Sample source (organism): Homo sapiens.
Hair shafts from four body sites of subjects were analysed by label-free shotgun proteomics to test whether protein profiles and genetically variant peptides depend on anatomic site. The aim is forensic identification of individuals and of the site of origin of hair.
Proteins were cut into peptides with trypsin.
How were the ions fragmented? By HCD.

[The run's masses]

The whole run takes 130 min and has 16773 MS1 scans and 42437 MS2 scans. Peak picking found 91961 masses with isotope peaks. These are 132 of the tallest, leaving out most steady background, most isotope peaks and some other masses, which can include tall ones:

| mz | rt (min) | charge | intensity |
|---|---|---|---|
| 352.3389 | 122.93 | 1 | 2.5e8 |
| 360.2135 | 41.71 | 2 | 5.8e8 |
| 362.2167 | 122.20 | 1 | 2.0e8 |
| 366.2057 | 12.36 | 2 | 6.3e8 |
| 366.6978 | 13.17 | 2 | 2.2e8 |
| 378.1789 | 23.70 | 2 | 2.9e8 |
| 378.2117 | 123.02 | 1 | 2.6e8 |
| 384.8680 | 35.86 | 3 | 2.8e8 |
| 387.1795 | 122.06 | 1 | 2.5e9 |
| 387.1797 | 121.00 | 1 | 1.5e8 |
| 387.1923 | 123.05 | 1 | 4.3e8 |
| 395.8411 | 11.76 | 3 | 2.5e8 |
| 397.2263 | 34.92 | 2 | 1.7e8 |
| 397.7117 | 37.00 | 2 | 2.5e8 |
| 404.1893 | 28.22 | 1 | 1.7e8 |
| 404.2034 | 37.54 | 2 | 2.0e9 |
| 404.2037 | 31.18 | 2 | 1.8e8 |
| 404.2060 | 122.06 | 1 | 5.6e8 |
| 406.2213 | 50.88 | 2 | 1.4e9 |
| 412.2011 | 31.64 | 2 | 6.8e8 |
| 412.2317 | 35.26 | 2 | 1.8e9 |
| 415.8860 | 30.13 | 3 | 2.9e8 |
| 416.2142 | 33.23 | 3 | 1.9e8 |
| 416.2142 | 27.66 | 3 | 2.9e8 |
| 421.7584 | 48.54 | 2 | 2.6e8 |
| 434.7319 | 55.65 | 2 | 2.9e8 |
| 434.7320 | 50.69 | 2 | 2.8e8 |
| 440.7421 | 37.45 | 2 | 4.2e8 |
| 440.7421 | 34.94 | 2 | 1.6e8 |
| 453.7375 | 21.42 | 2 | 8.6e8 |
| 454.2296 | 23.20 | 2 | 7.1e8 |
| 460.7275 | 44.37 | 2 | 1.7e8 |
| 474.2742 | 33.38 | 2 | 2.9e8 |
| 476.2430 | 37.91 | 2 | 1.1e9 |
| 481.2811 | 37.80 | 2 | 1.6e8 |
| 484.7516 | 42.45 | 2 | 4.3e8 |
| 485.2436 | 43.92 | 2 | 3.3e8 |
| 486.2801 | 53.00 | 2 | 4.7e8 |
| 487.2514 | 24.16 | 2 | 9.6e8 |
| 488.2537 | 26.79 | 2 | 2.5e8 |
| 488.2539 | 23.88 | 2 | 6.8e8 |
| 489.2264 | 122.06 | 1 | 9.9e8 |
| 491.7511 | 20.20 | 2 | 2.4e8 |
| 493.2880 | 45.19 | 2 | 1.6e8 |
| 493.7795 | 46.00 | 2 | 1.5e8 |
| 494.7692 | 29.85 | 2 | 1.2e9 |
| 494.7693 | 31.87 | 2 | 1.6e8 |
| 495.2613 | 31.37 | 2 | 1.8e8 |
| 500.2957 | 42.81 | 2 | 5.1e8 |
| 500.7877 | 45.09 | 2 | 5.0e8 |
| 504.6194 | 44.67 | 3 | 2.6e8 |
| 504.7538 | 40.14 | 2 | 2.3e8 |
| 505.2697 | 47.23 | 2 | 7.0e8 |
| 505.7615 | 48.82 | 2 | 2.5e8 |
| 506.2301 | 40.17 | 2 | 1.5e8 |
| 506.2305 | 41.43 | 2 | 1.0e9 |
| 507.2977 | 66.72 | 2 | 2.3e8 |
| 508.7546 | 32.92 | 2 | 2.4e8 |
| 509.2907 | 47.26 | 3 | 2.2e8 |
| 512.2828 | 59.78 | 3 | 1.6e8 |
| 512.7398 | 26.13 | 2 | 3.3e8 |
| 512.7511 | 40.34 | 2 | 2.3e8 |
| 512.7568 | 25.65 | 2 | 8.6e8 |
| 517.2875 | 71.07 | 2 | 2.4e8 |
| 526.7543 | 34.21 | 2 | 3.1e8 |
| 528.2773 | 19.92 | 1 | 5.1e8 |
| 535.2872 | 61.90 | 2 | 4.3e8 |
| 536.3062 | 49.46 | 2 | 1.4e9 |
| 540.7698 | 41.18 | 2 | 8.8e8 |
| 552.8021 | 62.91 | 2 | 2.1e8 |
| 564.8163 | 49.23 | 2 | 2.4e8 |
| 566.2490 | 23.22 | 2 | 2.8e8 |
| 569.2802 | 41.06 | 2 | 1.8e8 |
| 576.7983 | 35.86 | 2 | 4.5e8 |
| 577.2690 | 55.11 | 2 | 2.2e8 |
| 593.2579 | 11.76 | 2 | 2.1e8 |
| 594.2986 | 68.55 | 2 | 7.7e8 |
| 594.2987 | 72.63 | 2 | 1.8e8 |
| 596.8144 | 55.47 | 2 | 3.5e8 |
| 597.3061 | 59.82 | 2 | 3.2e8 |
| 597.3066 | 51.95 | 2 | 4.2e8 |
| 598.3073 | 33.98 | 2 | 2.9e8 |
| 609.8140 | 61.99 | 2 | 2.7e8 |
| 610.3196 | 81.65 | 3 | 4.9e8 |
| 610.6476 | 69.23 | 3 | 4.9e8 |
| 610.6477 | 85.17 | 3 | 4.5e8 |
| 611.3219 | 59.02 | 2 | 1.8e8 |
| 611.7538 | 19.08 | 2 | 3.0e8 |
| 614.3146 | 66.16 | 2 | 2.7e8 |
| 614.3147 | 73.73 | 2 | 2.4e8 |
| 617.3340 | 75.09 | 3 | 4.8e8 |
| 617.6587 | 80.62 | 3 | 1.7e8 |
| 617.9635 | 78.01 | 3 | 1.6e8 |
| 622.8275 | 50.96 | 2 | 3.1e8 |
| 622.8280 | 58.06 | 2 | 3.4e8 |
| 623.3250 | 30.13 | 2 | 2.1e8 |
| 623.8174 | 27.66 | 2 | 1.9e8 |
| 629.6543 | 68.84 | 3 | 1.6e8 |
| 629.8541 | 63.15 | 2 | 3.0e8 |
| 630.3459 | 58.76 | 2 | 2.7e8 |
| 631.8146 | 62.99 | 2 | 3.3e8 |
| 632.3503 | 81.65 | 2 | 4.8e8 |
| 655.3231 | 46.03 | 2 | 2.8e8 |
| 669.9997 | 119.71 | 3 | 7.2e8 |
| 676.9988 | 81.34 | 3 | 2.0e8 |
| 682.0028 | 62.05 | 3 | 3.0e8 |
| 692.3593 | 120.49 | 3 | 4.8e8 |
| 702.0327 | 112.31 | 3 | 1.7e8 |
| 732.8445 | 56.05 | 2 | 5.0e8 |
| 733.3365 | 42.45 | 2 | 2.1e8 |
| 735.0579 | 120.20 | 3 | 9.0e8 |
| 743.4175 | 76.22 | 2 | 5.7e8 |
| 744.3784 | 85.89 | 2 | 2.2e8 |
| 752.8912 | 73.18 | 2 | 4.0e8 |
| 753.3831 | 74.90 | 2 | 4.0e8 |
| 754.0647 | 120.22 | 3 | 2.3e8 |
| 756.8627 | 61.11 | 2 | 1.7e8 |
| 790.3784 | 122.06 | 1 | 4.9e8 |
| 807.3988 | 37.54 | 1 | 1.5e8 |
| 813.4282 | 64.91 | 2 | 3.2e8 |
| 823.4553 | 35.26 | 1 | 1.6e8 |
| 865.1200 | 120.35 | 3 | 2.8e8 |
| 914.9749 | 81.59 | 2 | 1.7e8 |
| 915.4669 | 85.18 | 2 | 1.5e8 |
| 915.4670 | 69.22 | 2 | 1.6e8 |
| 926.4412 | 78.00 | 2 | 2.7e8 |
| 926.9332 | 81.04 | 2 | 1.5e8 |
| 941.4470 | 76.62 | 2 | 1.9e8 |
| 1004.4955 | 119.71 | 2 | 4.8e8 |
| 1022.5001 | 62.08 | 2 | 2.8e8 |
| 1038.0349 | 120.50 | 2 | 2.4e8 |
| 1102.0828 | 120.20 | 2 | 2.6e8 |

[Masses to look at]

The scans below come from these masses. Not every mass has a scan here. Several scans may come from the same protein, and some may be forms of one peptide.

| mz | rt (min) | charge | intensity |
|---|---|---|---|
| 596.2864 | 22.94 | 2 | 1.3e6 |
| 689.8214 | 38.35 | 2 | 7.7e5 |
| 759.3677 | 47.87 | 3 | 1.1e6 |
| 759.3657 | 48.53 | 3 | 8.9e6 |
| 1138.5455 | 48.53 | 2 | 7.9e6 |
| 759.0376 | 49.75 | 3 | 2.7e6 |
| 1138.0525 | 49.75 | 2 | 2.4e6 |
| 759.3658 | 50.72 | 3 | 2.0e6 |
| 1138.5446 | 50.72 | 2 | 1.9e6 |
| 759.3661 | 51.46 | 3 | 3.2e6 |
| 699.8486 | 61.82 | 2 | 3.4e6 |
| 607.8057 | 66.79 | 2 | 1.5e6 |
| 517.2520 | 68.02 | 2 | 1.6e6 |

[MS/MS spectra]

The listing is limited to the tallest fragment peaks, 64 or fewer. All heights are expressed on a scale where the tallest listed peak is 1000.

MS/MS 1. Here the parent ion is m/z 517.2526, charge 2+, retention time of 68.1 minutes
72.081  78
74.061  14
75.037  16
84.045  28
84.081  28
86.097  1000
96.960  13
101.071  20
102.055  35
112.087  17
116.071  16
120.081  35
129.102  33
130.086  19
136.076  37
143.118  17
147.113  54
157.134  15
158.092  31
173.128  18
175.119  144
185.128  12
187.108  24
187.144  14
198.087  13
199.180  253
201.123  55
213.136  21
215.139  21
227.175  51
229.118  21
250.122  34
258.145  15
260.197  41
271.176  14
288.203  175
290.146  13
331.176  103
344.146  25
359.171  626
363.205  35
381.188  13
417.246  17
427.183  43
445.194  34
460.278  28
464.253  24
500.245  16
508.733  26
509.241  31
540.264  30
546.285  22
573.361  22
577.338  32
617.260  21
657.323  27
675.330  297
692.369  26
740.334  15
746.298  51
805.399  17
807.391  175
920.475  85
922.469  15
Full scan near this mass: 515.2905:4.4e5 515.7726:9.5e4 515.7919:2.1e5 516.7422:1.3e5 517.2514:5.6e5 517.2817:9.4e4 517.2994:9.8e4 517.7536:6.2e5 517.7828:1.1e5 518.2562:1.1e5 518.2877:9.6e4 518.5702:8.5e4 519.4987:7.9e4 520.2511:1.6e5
Matches: {"N[Deamidated]LMQQ[Deamidated]ELR": "weak", "NLMQ[Deamidated]Q[Deamidated]ELR": "very weak"}
Peak annotations under the best match: immonium L/I = 86.10 | y2 = 288.20 | y1 = 175.12 | a2 = 201.12 | b6 = 746.30 | immonium E = 102.06 | y1-NH3 = 158.09 | immonium E-H2O = 84.05 | y5-NH3 = 657.32 | y4 = 546.29 | b2 = 229.12 | b5 = 617.26 | immonium Q = 101.07 | y3 = 417.25 | immonium R-NH3 = 112.09 | y2-NH3 = 271.18

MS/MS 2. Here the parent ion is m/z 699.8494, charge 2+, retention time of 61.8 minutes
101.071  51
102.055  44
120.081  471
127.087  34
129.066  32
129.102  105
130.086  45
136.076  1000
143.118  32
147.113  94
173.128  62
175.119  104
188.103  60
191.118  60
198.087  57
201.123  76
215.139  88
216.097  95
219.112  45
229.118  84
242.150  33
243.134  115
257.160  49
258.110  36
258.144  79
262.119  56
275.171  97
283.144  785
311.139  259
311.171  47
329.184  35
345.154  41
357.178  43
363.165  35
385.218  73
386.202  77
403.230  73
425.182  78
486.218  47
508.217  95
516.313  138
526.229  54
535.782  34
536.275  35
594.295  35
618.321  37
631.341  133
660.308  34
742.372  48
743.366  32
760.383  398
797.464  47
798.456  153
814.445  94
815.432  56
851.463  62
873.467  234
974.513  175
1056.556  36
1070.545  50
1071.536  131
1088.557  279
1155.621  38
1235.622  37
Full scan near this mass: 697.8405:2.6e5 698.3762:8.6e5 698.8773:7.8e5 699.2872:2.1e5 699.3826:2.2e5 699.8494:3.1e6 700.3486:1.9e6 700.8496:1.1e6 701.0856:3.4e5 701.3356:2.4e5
Matches: {"YFNTIEDLQQK": "very strong"}
Peak annotations: immonium Y = 136.08 | a2 = 283.14 | immonium F = 120.08 | y6 = 760.38 | y9 = 1088.56 | b2 = 311.14 | y7 = 873.47 | y8 = 974.51 | y4 = 516.31 | y5 = 631.34 | y9-NH3 = 1071.54 | internal IE = 243.13 | y1-H2O = 129.10 | y2 = 275.17 | internal NT = 216.10 | b4-H2O = 508.22 | y1 = 147.11 | internal TI = 215.14 | internal DL = 229.12 | y2-NH3 = 258.14 | b3 = 425.18 | y3-NH3 = 386.20 | internal DL-CO = 201.12 | y3 = 403.23 | y3-H2O = 385.22 | internal NT-CO = 188.10 | internal NT-H2O = 198.09 | internal FN = 262.12 | b4 = 526.23 | immonium Q = 101.07 | y9-H2O = 1070.55 | y2-H2O = 257.16 | y6-H2O = 742.37 | internal NTI-H2O = 311.17 | internal EDLQ = 486.22 | y1-NH3 = 130.09 | immonium E = 102.06 | internal DLQ = 357.18 | internal FNT-H2O = 345.15 | y10++ = 618.32 | y10 = 1235.62 | internal NTI = 329.18 | internal FNT = 363.17 | y9-H2O++ = 535.78 | internal LQ = 242.15

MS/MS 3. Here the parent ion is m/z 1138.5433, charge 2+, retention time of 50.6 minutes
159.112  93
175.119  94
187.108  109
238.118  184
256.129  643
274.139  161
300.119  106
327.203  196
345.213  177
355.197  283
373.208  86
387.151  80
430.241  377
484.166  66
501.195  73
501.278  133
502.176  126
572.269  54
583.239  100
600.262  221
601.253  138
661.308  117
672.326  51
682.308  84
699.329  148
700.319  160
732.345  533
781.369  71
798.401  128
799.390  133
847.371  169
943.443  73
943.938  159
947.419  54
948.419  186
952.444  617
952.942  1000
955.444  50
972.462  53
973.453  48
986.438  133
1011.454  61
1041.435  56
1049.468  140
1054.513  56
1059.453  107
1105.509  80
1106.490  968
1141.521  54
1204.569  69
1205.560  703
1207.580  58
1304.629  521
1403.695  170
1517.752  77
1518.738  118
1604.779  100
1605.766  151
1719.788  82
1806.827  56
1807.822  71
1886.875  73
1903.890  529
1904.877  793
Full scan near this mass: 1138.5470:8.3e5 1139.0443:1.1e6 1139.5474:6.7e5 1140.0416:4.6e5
Matches: {"VSSVPSN[Deamidated]SNVVVGTTN[Deamidated]AC[Carbamidomethyl]APSAR": "strong", "VSSVPSNSN[Deamidated]VVVGTTN[Deamidated]AC[Carbamidomethyl]APSAR": "very weak"}
Peak annotations under the best match: y19++ 13C = 952.94 | y11 = 1106.49 | y19 13C = 1904.88 | y12 = 1205.56 | b3-H2O = 256.13 | y19++ = 952.44 | y7 = 732.35 | y19 = 1903.89 | y13 = 1304.63 | y4 = 430.24 | b4-H2O = 355.20 | internal PSN[Deamidated]SNV = 600.26 | y9 = 948.42 | a4 = 345.21 | y14 = 1403.70 | y8 = 847.37 | b3 = 274.14 | y19-NH3++ = 943.94 | y10 = 1049.47 | y5 = 501.28 | y6 = 661.31 | b2 = 187.11 | internal PSN[Deamidated] = 300.12 | y16 = 1604.78 | y1 = 175.12 | a2 = 159.11 | b4 = 373.21 | y17 = 1719.79 | internal PSN[Deamidated]S = 387.15 | y19-H2O++ = 943.44 | internal PSN[Deamidated]SN = 501.20 | y18 13C = 1807.82 | b11-NH3 = 1054.51 | y18 = 1806.83 | b10 = 972.46 | b7 = 672.33 | b10-NH3 = 955.44

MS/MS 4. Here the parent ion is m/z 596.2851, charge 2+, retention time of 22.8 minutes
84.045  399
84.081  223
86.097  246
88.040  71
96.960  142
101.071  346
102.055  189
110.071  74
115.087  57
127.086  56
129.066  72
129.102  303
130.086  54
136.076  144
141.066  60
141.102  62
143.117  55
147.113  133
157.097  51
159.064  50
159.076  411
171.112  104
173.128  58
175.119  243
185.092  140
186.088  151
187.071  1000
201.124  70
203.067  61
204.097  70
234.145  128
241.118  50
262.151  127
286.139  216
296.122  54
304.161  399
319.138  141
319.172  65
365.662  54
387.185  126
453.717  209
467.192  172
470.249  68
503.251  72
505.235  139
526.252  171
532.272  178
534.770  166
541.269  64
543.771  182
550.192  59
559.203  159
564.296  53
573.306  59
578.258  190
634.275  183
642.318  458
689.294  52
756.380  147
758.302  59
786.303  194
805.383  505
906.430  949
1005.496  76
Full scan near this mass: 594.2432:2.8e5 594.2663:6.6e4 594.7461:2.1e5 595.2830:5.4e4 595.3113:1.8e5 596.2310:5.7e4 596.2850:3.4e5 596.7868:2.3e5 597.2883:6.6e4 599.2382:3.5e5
Matches: {"DAVTYTEH[Carbamidomethyl]AK": "weak", "DAVTYTE[Carbamidomethyl]HAK": "very weak"}
Peak annotations under the best match: b2 = 187.07 | y7 = 906.43 | y6 = 805.38 | y5 = 642.32 | a2 = 159.08 | immonium E-H2O = 84.05 | y1-H2O = 129.10 | immonium K-NH3 = 84.08 | b3 = 286.14 | y7++ = 453.72 | immonium E = 102.06 | immonium Y = 136.08 | y1 = 147.11 | b4 = 387.19 | internal AV = 171.11 | y8 = 1005.50 | immonium H = 110.07 | y8++ = 503.25 | a1 = 88.04 | y2-NH3 = 201.12 | y4 = 541.27 | internal AV-CO = 143.12 | y1-NH3 = 130.09

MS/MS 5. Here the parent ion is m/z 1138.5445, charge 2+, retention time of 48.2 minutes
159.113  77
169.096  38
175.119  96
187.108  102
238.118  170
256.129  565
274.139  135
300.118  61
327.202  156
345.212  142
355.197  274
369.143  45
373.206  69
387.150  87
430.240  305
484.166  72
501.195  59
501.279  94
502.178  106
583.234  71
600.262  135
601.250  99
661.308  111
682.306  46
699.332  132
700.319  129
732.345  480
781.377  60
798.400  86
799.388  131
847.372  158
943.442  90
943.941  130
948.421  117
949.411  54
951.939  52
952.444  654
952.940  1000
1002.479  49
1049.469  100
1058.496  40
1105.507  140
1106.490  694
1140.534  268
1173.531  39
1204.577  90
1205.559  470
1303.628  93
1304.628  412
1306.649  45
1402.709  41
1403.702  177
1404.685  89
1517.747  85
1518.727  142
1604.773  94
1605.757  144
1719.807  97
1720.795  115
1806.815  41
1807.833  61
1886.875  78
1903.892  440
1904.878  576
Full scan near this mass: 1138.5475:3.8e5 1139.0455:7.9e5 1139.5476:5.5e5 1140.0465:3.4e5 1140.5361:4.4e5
The same precursor as scan 3, but 2 min earlier. A modification may sit on another residue here, which would move the fragments between the two sites. Shared peaks include that scan's y11, y12, y13, y14, y17, y18, y19 and y19++.
Matches: {"VSSVPSNSN[Deamidated]VVVGTTN[Deamidated]AC[Carbamidomethyl]APSAR": "strong", "VSSVPSN[Deamidated]SNVVVGTTN[Deamidated]AC[Carbamidomethyl]APSAR": "very weak"}
Peak annotations under the best match: y19++ 13C = 952.94 | y11 = 1106.49 | y19++ = 952.44 | b3-H2O = 256.13 | y7 = 732.35 | y12 = 1205.56 | y19 = 1903.89 | y13 = 1304.63 | y4 = 430.24 | b4-H2O = 355.20 | y14 = 1403.70 | y8 = 847.37 | y16 = 1605.76 | y15 = 1518.73 | a4 = 345.21 | b3 = 274.14 | internal PSNSN[Deamidated]V = 600.26 | y19-NH3++ = 943.94 | y9 = 948.42 | y6 = 661.31 | b2 = 187.11 | y10 = 1049.47 | y17 = 1719.81 | y1 = 175.12 | y5 = 501.28 | y19-H2O++ = 943.44 | y19-NH3 = 1886.88 | a2 = 159.11 | b4 = 373.21 | y18 13C = 1807.83 | internal PSNSN[Deamidated] = 501.20 | y18 = 1806.82 | b2-H2O = 169.10

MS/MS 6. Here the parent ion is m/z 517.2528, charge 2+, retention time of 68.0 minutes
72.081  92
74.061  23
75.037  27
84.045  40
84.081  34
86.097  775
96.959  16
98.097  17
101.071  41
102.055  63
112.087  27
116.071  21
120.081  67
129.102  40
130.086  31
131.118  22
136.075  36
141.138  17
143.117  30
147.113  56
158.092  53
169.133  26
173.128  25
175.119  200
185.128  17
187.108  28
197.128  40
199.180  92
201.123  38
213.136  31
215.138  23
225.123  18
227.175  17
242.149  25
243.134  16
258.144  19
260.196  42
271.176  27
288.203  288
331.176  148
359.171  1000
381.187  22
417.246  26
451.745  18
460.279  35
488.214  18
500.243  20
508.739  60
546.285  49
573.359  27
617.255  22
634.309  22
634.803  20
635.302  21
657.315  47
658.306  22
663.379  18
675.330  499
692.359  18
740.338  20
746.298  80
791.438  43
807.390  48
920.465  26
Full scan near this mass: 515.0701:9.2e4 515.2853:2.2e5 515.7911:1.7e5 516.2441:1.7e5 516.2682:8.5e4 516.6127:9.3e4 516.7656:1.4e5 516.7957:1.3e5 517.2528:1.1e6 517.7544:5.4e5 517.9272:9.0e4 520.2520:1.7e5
Matches: {"NLMQ[Deamidated]Q[Deamidated]ELR": "strong", "LQMDEELR": "very weak"}
Peak annotations under the best match: b3 = 359.17 | immonium L/I = 86.10 | y5 = 675.33 | y2 = 288.20 | y1 = 175.12 | a3 = 331.18 | b6 = 746.30 | immonium E = 102.06 | precursor-NH3++ = 508.74 | y1-NH3 = 158.09 | y4 = 546.29 | y5-H2O = 657.32 | immonium E-H2O = 84.05 | y2-NH3 = 271.18 | immonium R-NH3 = 112.09 | y3 = 417.25 | internal EL-CO = 215.14 | y5-NH3 = 658.31 | b5 = 617.26 | b4 = 488.21 | internal EL-H2O = 225.12 | internal EL = 243.13

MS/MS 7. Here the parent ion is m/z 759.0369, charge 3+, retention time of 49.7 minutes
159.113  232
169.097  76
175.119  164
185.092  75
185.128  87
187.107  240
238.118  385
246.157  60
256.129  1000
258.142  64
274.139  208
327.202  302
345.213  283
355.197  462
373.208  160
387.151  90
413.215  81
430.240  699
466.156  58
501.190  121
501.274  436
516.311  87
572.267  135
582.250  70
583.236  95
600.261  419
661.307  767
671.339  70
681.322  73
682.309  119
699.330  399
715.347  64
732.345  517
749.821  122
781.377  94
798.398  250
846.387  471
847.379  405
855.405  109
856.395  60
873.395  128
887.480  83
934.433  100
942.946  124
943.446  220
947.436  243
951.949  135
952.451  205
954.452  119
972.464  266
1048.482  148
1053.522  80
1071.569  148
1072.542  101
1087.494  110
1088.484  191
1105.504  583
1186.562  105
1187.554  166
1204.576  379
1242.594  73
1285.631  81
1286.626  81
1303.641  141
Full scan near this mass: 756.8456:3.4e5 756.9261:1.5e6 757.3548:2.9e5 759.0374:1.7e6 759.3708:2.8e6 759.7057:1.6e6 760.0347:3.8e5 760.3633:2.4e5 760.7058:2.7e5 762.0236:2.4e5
Against scan 3, the neutral mass is about 0.98 Da lighter. The peaks in common include that scan's b3, b4, b10, y1, y4, y5, y6 and y7. Moved by the same mass: scan 3's b7 to 671.34, y8 to 846.39, y9 to 947.44, y10 to 1048.48, y11 to 1105.50.
Matches: {"VSSVPSNSN[Deamidated]VVVGTTNAC[Carbamidomethyl]APSAR": "moderate", "VSSVPSN[Deamidated]SNVVVGTTNAC[Carbamidomethyl]APSAR": "very weak"}
Peak annotations under the best match: b3-H2O = 256.13 | y6 = 661.31 | y4 = 430.24 | y11 = 1105.50 | y7 = 732.35 | y8 = 846.39 | b4-H2O = 355.20 | y5 = 501.27 | internal PSNSN[Deamidated]V = 600.26 | y12 = 1204.58 | a4 = 345.21 | b10 = 972.46 | y9 = 947.44 | b2 = 187.11 | a2 = 159.11 | y19-NH3++ = 943.45 | b3 = 274.14 | y19++ 13C = 952.45 | y11-NH3 = 1088.48 | y12-NH3 = 1187.55 | y1 = 175.12 | b4 = 373.21 | y10 = 1048.48 | y13 = 1303.64 | y19++ = 951.95 | b9 = 873.40 | y19-H2O++ = 942.95 | internal PSNSN[Deamidated] = 501.19 | b10-H2O = 954.45 | y11-H2O = 1087.49 | y12-H2O = 1186.56 | y13-NH3 = 1286.63 | y13-H2O = 1285.63 | y4-NH3 = 413.22 | b11-H2O = 1053.52 | b2-H2O = 169.10 | internal PS = 185.09 | b7 = 671.34 | y2 = 246.16

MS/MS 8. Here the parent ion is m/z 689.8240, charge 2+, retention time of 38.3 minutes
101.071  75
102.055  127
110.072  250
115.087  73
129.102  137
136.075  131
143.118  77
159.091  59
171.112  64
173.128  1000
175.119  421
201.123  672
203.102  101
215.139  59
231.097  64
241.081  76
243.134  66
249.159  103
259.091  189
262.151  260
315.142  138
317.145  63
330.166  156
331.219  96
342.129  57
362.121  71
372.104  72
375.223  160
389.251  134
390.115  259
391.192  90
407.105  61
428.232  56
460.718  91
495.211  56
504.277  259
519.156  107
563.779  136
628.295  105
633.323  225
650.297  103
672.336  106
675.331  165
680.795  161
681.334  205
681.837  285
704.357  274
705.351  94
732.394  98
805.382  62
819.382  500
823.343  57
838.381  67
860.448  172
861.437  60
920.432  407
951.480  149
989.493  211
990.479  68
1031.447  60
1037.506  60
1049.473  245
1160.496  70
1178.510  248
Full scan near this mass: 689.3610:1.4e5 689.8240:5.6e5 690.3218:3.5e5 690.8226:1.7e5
Matches: {"SLEETN[Deamidated]AELESR": "strong"}
Peak annotations: a2 = 173.13 | b2 = 201.12 | y7 = 819.38 | y1 = 175.12 | y8 = 920.43 | y6 = 704.36 | y2 = 262.15 | y4 = 504.28 | y10 = 1178.51 | y9 = 1049.47 | y5 = 633.32 | internal EE = 259.09 | b3 = 330.17 | immonium E = 102.06 | internal ET-CO = 203.10 | y8++ = 460.72 | y3 = 391.19 | internal EE-H2O = 241.08 | y10-H2O = 1160.50 | internal LE = 243.13 | internal ET = 231.10 | internal LE-CO = 215.14

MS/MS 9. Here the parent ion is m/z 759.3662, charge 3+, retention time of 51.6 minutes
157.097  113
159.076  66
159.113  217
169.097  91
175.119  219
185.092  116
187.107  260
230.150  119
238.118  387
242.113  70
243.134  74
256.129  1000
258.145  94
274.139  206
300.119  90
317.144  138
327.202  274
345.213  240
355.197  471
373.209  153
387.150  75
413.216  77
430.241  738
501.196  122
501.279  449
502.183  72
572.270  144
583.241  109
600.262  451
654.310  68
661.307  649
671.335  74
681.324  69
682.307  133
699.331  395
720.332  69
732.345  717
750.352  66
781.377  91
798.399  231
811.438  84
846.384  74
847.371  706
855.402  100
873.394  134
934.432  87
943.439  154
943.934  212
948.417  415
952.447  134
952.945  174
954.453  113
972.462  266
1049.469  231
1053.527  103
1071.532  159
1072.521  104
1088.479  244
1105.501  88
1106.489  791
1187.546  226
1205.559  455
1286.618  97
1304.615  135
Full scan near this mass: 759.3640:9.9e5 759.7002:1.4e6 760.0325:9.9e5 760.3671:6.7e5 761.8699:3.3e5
Same neutral mass as scan 5, in a different charge state, but 3 min later. The peaks in common include that scan's y7, y8, y9, y10, y11, y12, y13 and y19++.
Matches: {"VSSVPSNSN[Deamidated]VVVGTTN[Deamidated]AC[Carbamidomethyl]APSAR": "moderate", "VSSVPSN[Deamidated]SNVVVGTTN[Deamidated]AC[Carbamidomethyl]APSAR": "very weak"}
Peak annotations under the best match: b3-H2O = 256.13 | y11 = 1106.49 | y4 = 430.24 | y7 = 732.35 | y8 = 847.37 | y6 = 661.31 | b4-H2O = 355.20 | y12 = 1205.56 | internal PSNSN[Deamidated]V = 600.26 | y5 = 501.28 | y9 = 948.42 | b10 = 972.46 | b2 = 187.11 | y11-H2O = 1088.48 | a4 = 345.21 | y10 = 1049.47 | y12-H2O = 1187.55 | y1 = 175.12 | a2 = 159.11 | y19-NH3++ = 943.93 | b3 = 274.14 | y19++ 13C = 952.95 | b11 = 1071.53 | y19-H2O++ = 943.44 | b4 = 373.21 | y13 = 1304.62 | b9 = 873.39 | y19++ = 952.45 | internal PSNSN[Deamidated] = 501.20 | internal PS = 185.09 | internal VG = 157.10 | b10-H2O = 954.45 | b11-H2O = 1053.53 | y13-H2O = 1286.62 | internal VGT = 258.15 | b2-H2O = 169.10 | y4-NH3 = 413.22 | b7 = 671.34 | b7-NH3 = 654.31 | internal GT = 159.08

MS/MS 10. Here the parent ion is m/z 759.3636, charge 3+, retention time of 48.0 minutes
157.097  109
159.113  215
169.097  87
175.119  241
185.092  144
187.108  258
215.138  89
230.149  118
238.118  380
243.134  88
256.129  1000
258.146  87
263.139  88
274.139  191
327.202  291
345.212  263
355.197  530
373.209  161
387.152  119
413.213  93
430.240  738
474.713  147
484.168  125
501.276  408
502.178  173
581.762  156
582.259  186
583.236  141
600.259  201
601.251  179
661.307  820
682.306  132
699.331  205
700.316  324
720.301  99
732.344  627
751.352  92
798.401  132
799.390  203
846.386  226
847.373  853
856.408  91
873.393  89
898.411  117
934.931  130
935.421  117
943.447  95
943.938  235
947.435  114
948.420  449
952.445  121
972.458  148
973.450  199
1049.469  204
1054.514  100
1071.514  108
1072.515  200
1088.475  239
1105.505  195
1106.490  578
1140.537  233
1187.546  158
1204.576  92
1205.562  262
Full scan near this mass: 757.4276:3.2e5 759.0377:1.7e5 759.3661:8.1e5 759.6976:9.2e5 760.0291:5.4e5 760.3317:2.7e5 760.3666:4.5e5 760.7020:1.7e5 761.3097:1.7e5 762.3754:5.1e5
The same neutral mass as scan 3, in a different charge state, but 3 min earlier. A modification may sit on another residue here, which would move the fragments between the two sites. The peaks in common include that scan's y6, y7, y8, y9, y10, y11, y12 and y19++.
Matches: {"VSSVPSNSN[Deamidated]VVVGTTN[Deamidated]AC[Carbamidomethyl]APSAR": "weak", "VSSVPSN[Deamidated]SNVVVGTTN[Deamidated]AC[Carbamidomethyl]APSAR": "weak"}
Peak annotations under the best match: b3-H2O = 256.13 | y8 = 847.37 | y6 = 661.31 | y4 = 430.24 | y7 = 732.34 | y11 = 1106.49 | b4-H2O = 355.20 | y9 = 948.42 | y5 = 501.28 | a4 = 345.21 | y12 = 1205.56 | b2 = 187.11 | y1 = 175.12 | y11-H2O = 1088.48 | y19-NH3++ = 943.94 | a2 = 159.11 | y10 = 1049.47 | internal PSNSN[Deamidated]V = 600.26 | b3 = 274.14 | b4 = 373.21 | y12-H2O = 1187.55 | b10 = 972.46 | y9++ = 474.71 | internal PS = 185.09 | y19++ = 952.45 | internal VG = 157.10 | y19-H2O++ = 943.45 | y4-NH3 = 413.21 | y15-NH3++ = 751.35 | b9 = 873.39 | b2-H2O = 169.10 | internal VGT = 258.15

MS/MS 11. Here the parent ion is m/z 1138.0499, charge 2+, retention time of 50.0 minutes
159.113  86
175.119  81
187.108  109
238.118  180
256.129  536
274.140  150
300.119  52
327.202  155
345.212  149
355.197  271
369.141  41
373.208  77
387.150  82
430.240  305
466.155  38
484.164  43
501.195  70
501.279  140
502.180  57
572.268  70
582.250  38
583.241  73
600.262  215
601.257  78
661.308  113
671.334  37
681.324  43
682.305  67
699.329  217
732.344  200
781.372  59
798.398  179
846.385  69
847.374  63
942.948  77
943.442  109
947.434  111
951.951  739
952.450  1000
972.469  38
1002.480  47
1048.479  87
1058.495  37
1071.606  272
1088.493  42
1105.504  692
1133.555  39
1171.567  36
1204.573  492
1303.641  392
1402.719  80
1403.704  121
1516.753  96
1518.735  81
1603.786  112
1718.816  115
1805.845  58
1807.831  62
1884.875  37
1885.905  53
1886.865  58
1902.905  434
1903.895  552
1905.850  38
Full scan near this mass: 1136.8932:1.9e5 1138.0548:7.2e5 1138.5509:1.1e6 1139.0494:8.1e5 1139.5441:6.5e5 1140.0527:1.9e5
Against scan 3, the neutral mass is about 0.99 Da lighter. Shared peaks include that scan's b3, b4, b10, y1, y4, y5, y6 and y7. Shifted by that mass: that scan's y8 to 846.39, y9 to 947.43, y10 to 1048.48, y11 to 1105.50, y12 to 1204.57.
Matches: {"VSSVPSN[Deamidated]SNVVVGTTNAC[Carbamidomethyl]APSAR": "very strong"}
Peak annotations: y19++ 13C = 952.45 | y19++ = 951.95 | y11 = 1105.50 | y19 13C = 1903.90 | b3-H2O = 256.13 | y12 = 1204.57 | y19 = 1902.91 | y13 = 1303.64 | y4 = 430.24 | b4-H2O = 355.20 | internal PSN[Deamidated]SNV = 600.26 | y7 = 732.34 | b3 = 274.14 | a4 = 345.21 | y5 = 501.28 | y17 = 1718.82 | y6 = 661.31 | y16 = 1603.79 | y9 = 947.43 | b2 = 187.11 | y19-NH3++ = 943.44 | y15 = 1516.75 | y10 = 1048.48 | a2 = 159.11 | internal PSN[Deamidated]S = 387.15 | y1 = 175.12 | y14 = 1402.72 | y19-H2O++ = 942.95 | b4 = 373.21 | internal PSN[Deamidated]SN = 501.20 | y8 = 846.39 | y18 = 1805.85 | internal PSN[Deamidated] = 300.12 | b10 = 972.47 | y19-H2O = 1884.88

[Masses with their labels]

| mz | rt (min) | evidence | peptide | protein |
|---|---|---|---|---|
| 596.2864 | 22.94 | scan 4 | DAVTYTEH[Carbamidomethyl]AK (uncertain) | H4C1, if the peptide is right |
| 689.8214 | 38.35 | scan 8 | SLEETN[Deamidated]AELESR | KRT40 (or a close relative) |
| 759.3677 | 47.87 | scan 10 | VSSVPSNSN[Deamidated]VVVGTTN[Deamidated]AC[Carbamidomethyl]APSAR (site uncertain) | KRT86 (or a close relative) |
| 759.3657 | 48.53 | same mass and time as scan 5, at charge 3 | VSSVPSNSN[Deamidated]VVVGTTN[Deamidated]AC[Carbamidomethyl]APSAR (site uncertain) | KRT86 (or a close relative) |
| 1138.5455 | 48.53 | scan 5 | VSSVPSNSN[Deamidated]VVVGTTN[Deamidated]AC[Carbamidomethyl]APSAR (site uncertain) | KRT86 (or a close relative) |
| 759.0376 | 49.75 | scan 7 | VSSVPSNSN[Deamidated]VVVGTTNAC[Carbamidomethyl]APSAR (site uncertain) | KRT86 (or a close relative) |
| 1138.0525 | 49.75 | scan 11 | VSSVPSN[Deamidated]SNVVVGTTNAC[Carbamidomethyl]APSAR | KRT86 (or a close relative) |
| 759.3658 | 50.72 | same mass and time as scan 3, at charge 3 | VSSVPSN[Deamidated]SNVVVGTTN[Deamidated]AC[Carbamidomethyl]APSAR (site uncertain) | KRT86 (or a close relative) |
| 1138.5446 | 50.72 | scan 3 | VSSVPSN[Deamidated]SNVVVGTTN[Deamidated]AC[Carbamidomethyl]APSAR (site uncertain) | KRT86 (or a close relative) |
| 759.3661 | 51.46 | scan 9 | VSSVPSNSN[Deamidated]VVVGTTN[Deamidated]AC[Carbamidomethyl]APSAR (site uncertain) | KRT86 (or a close relative) |
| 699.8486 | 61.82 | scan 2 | YFNTIEDLQQK | KRT40 (or a close relative) |
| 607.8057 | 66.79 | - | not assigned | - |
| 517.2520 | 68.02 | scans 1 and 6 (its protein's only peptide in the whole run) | NLMQ[Deamidated]Q[Deamidated]ELR | MTCL1 (rests on one peptide) |

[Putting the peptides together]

- Scans 2 and 8: 2 peptides of Keratin, type I cytoskeletal 40 (KRT40, Q6A162). These scans cover residues 109-120 and 139-149 of its 431 residues.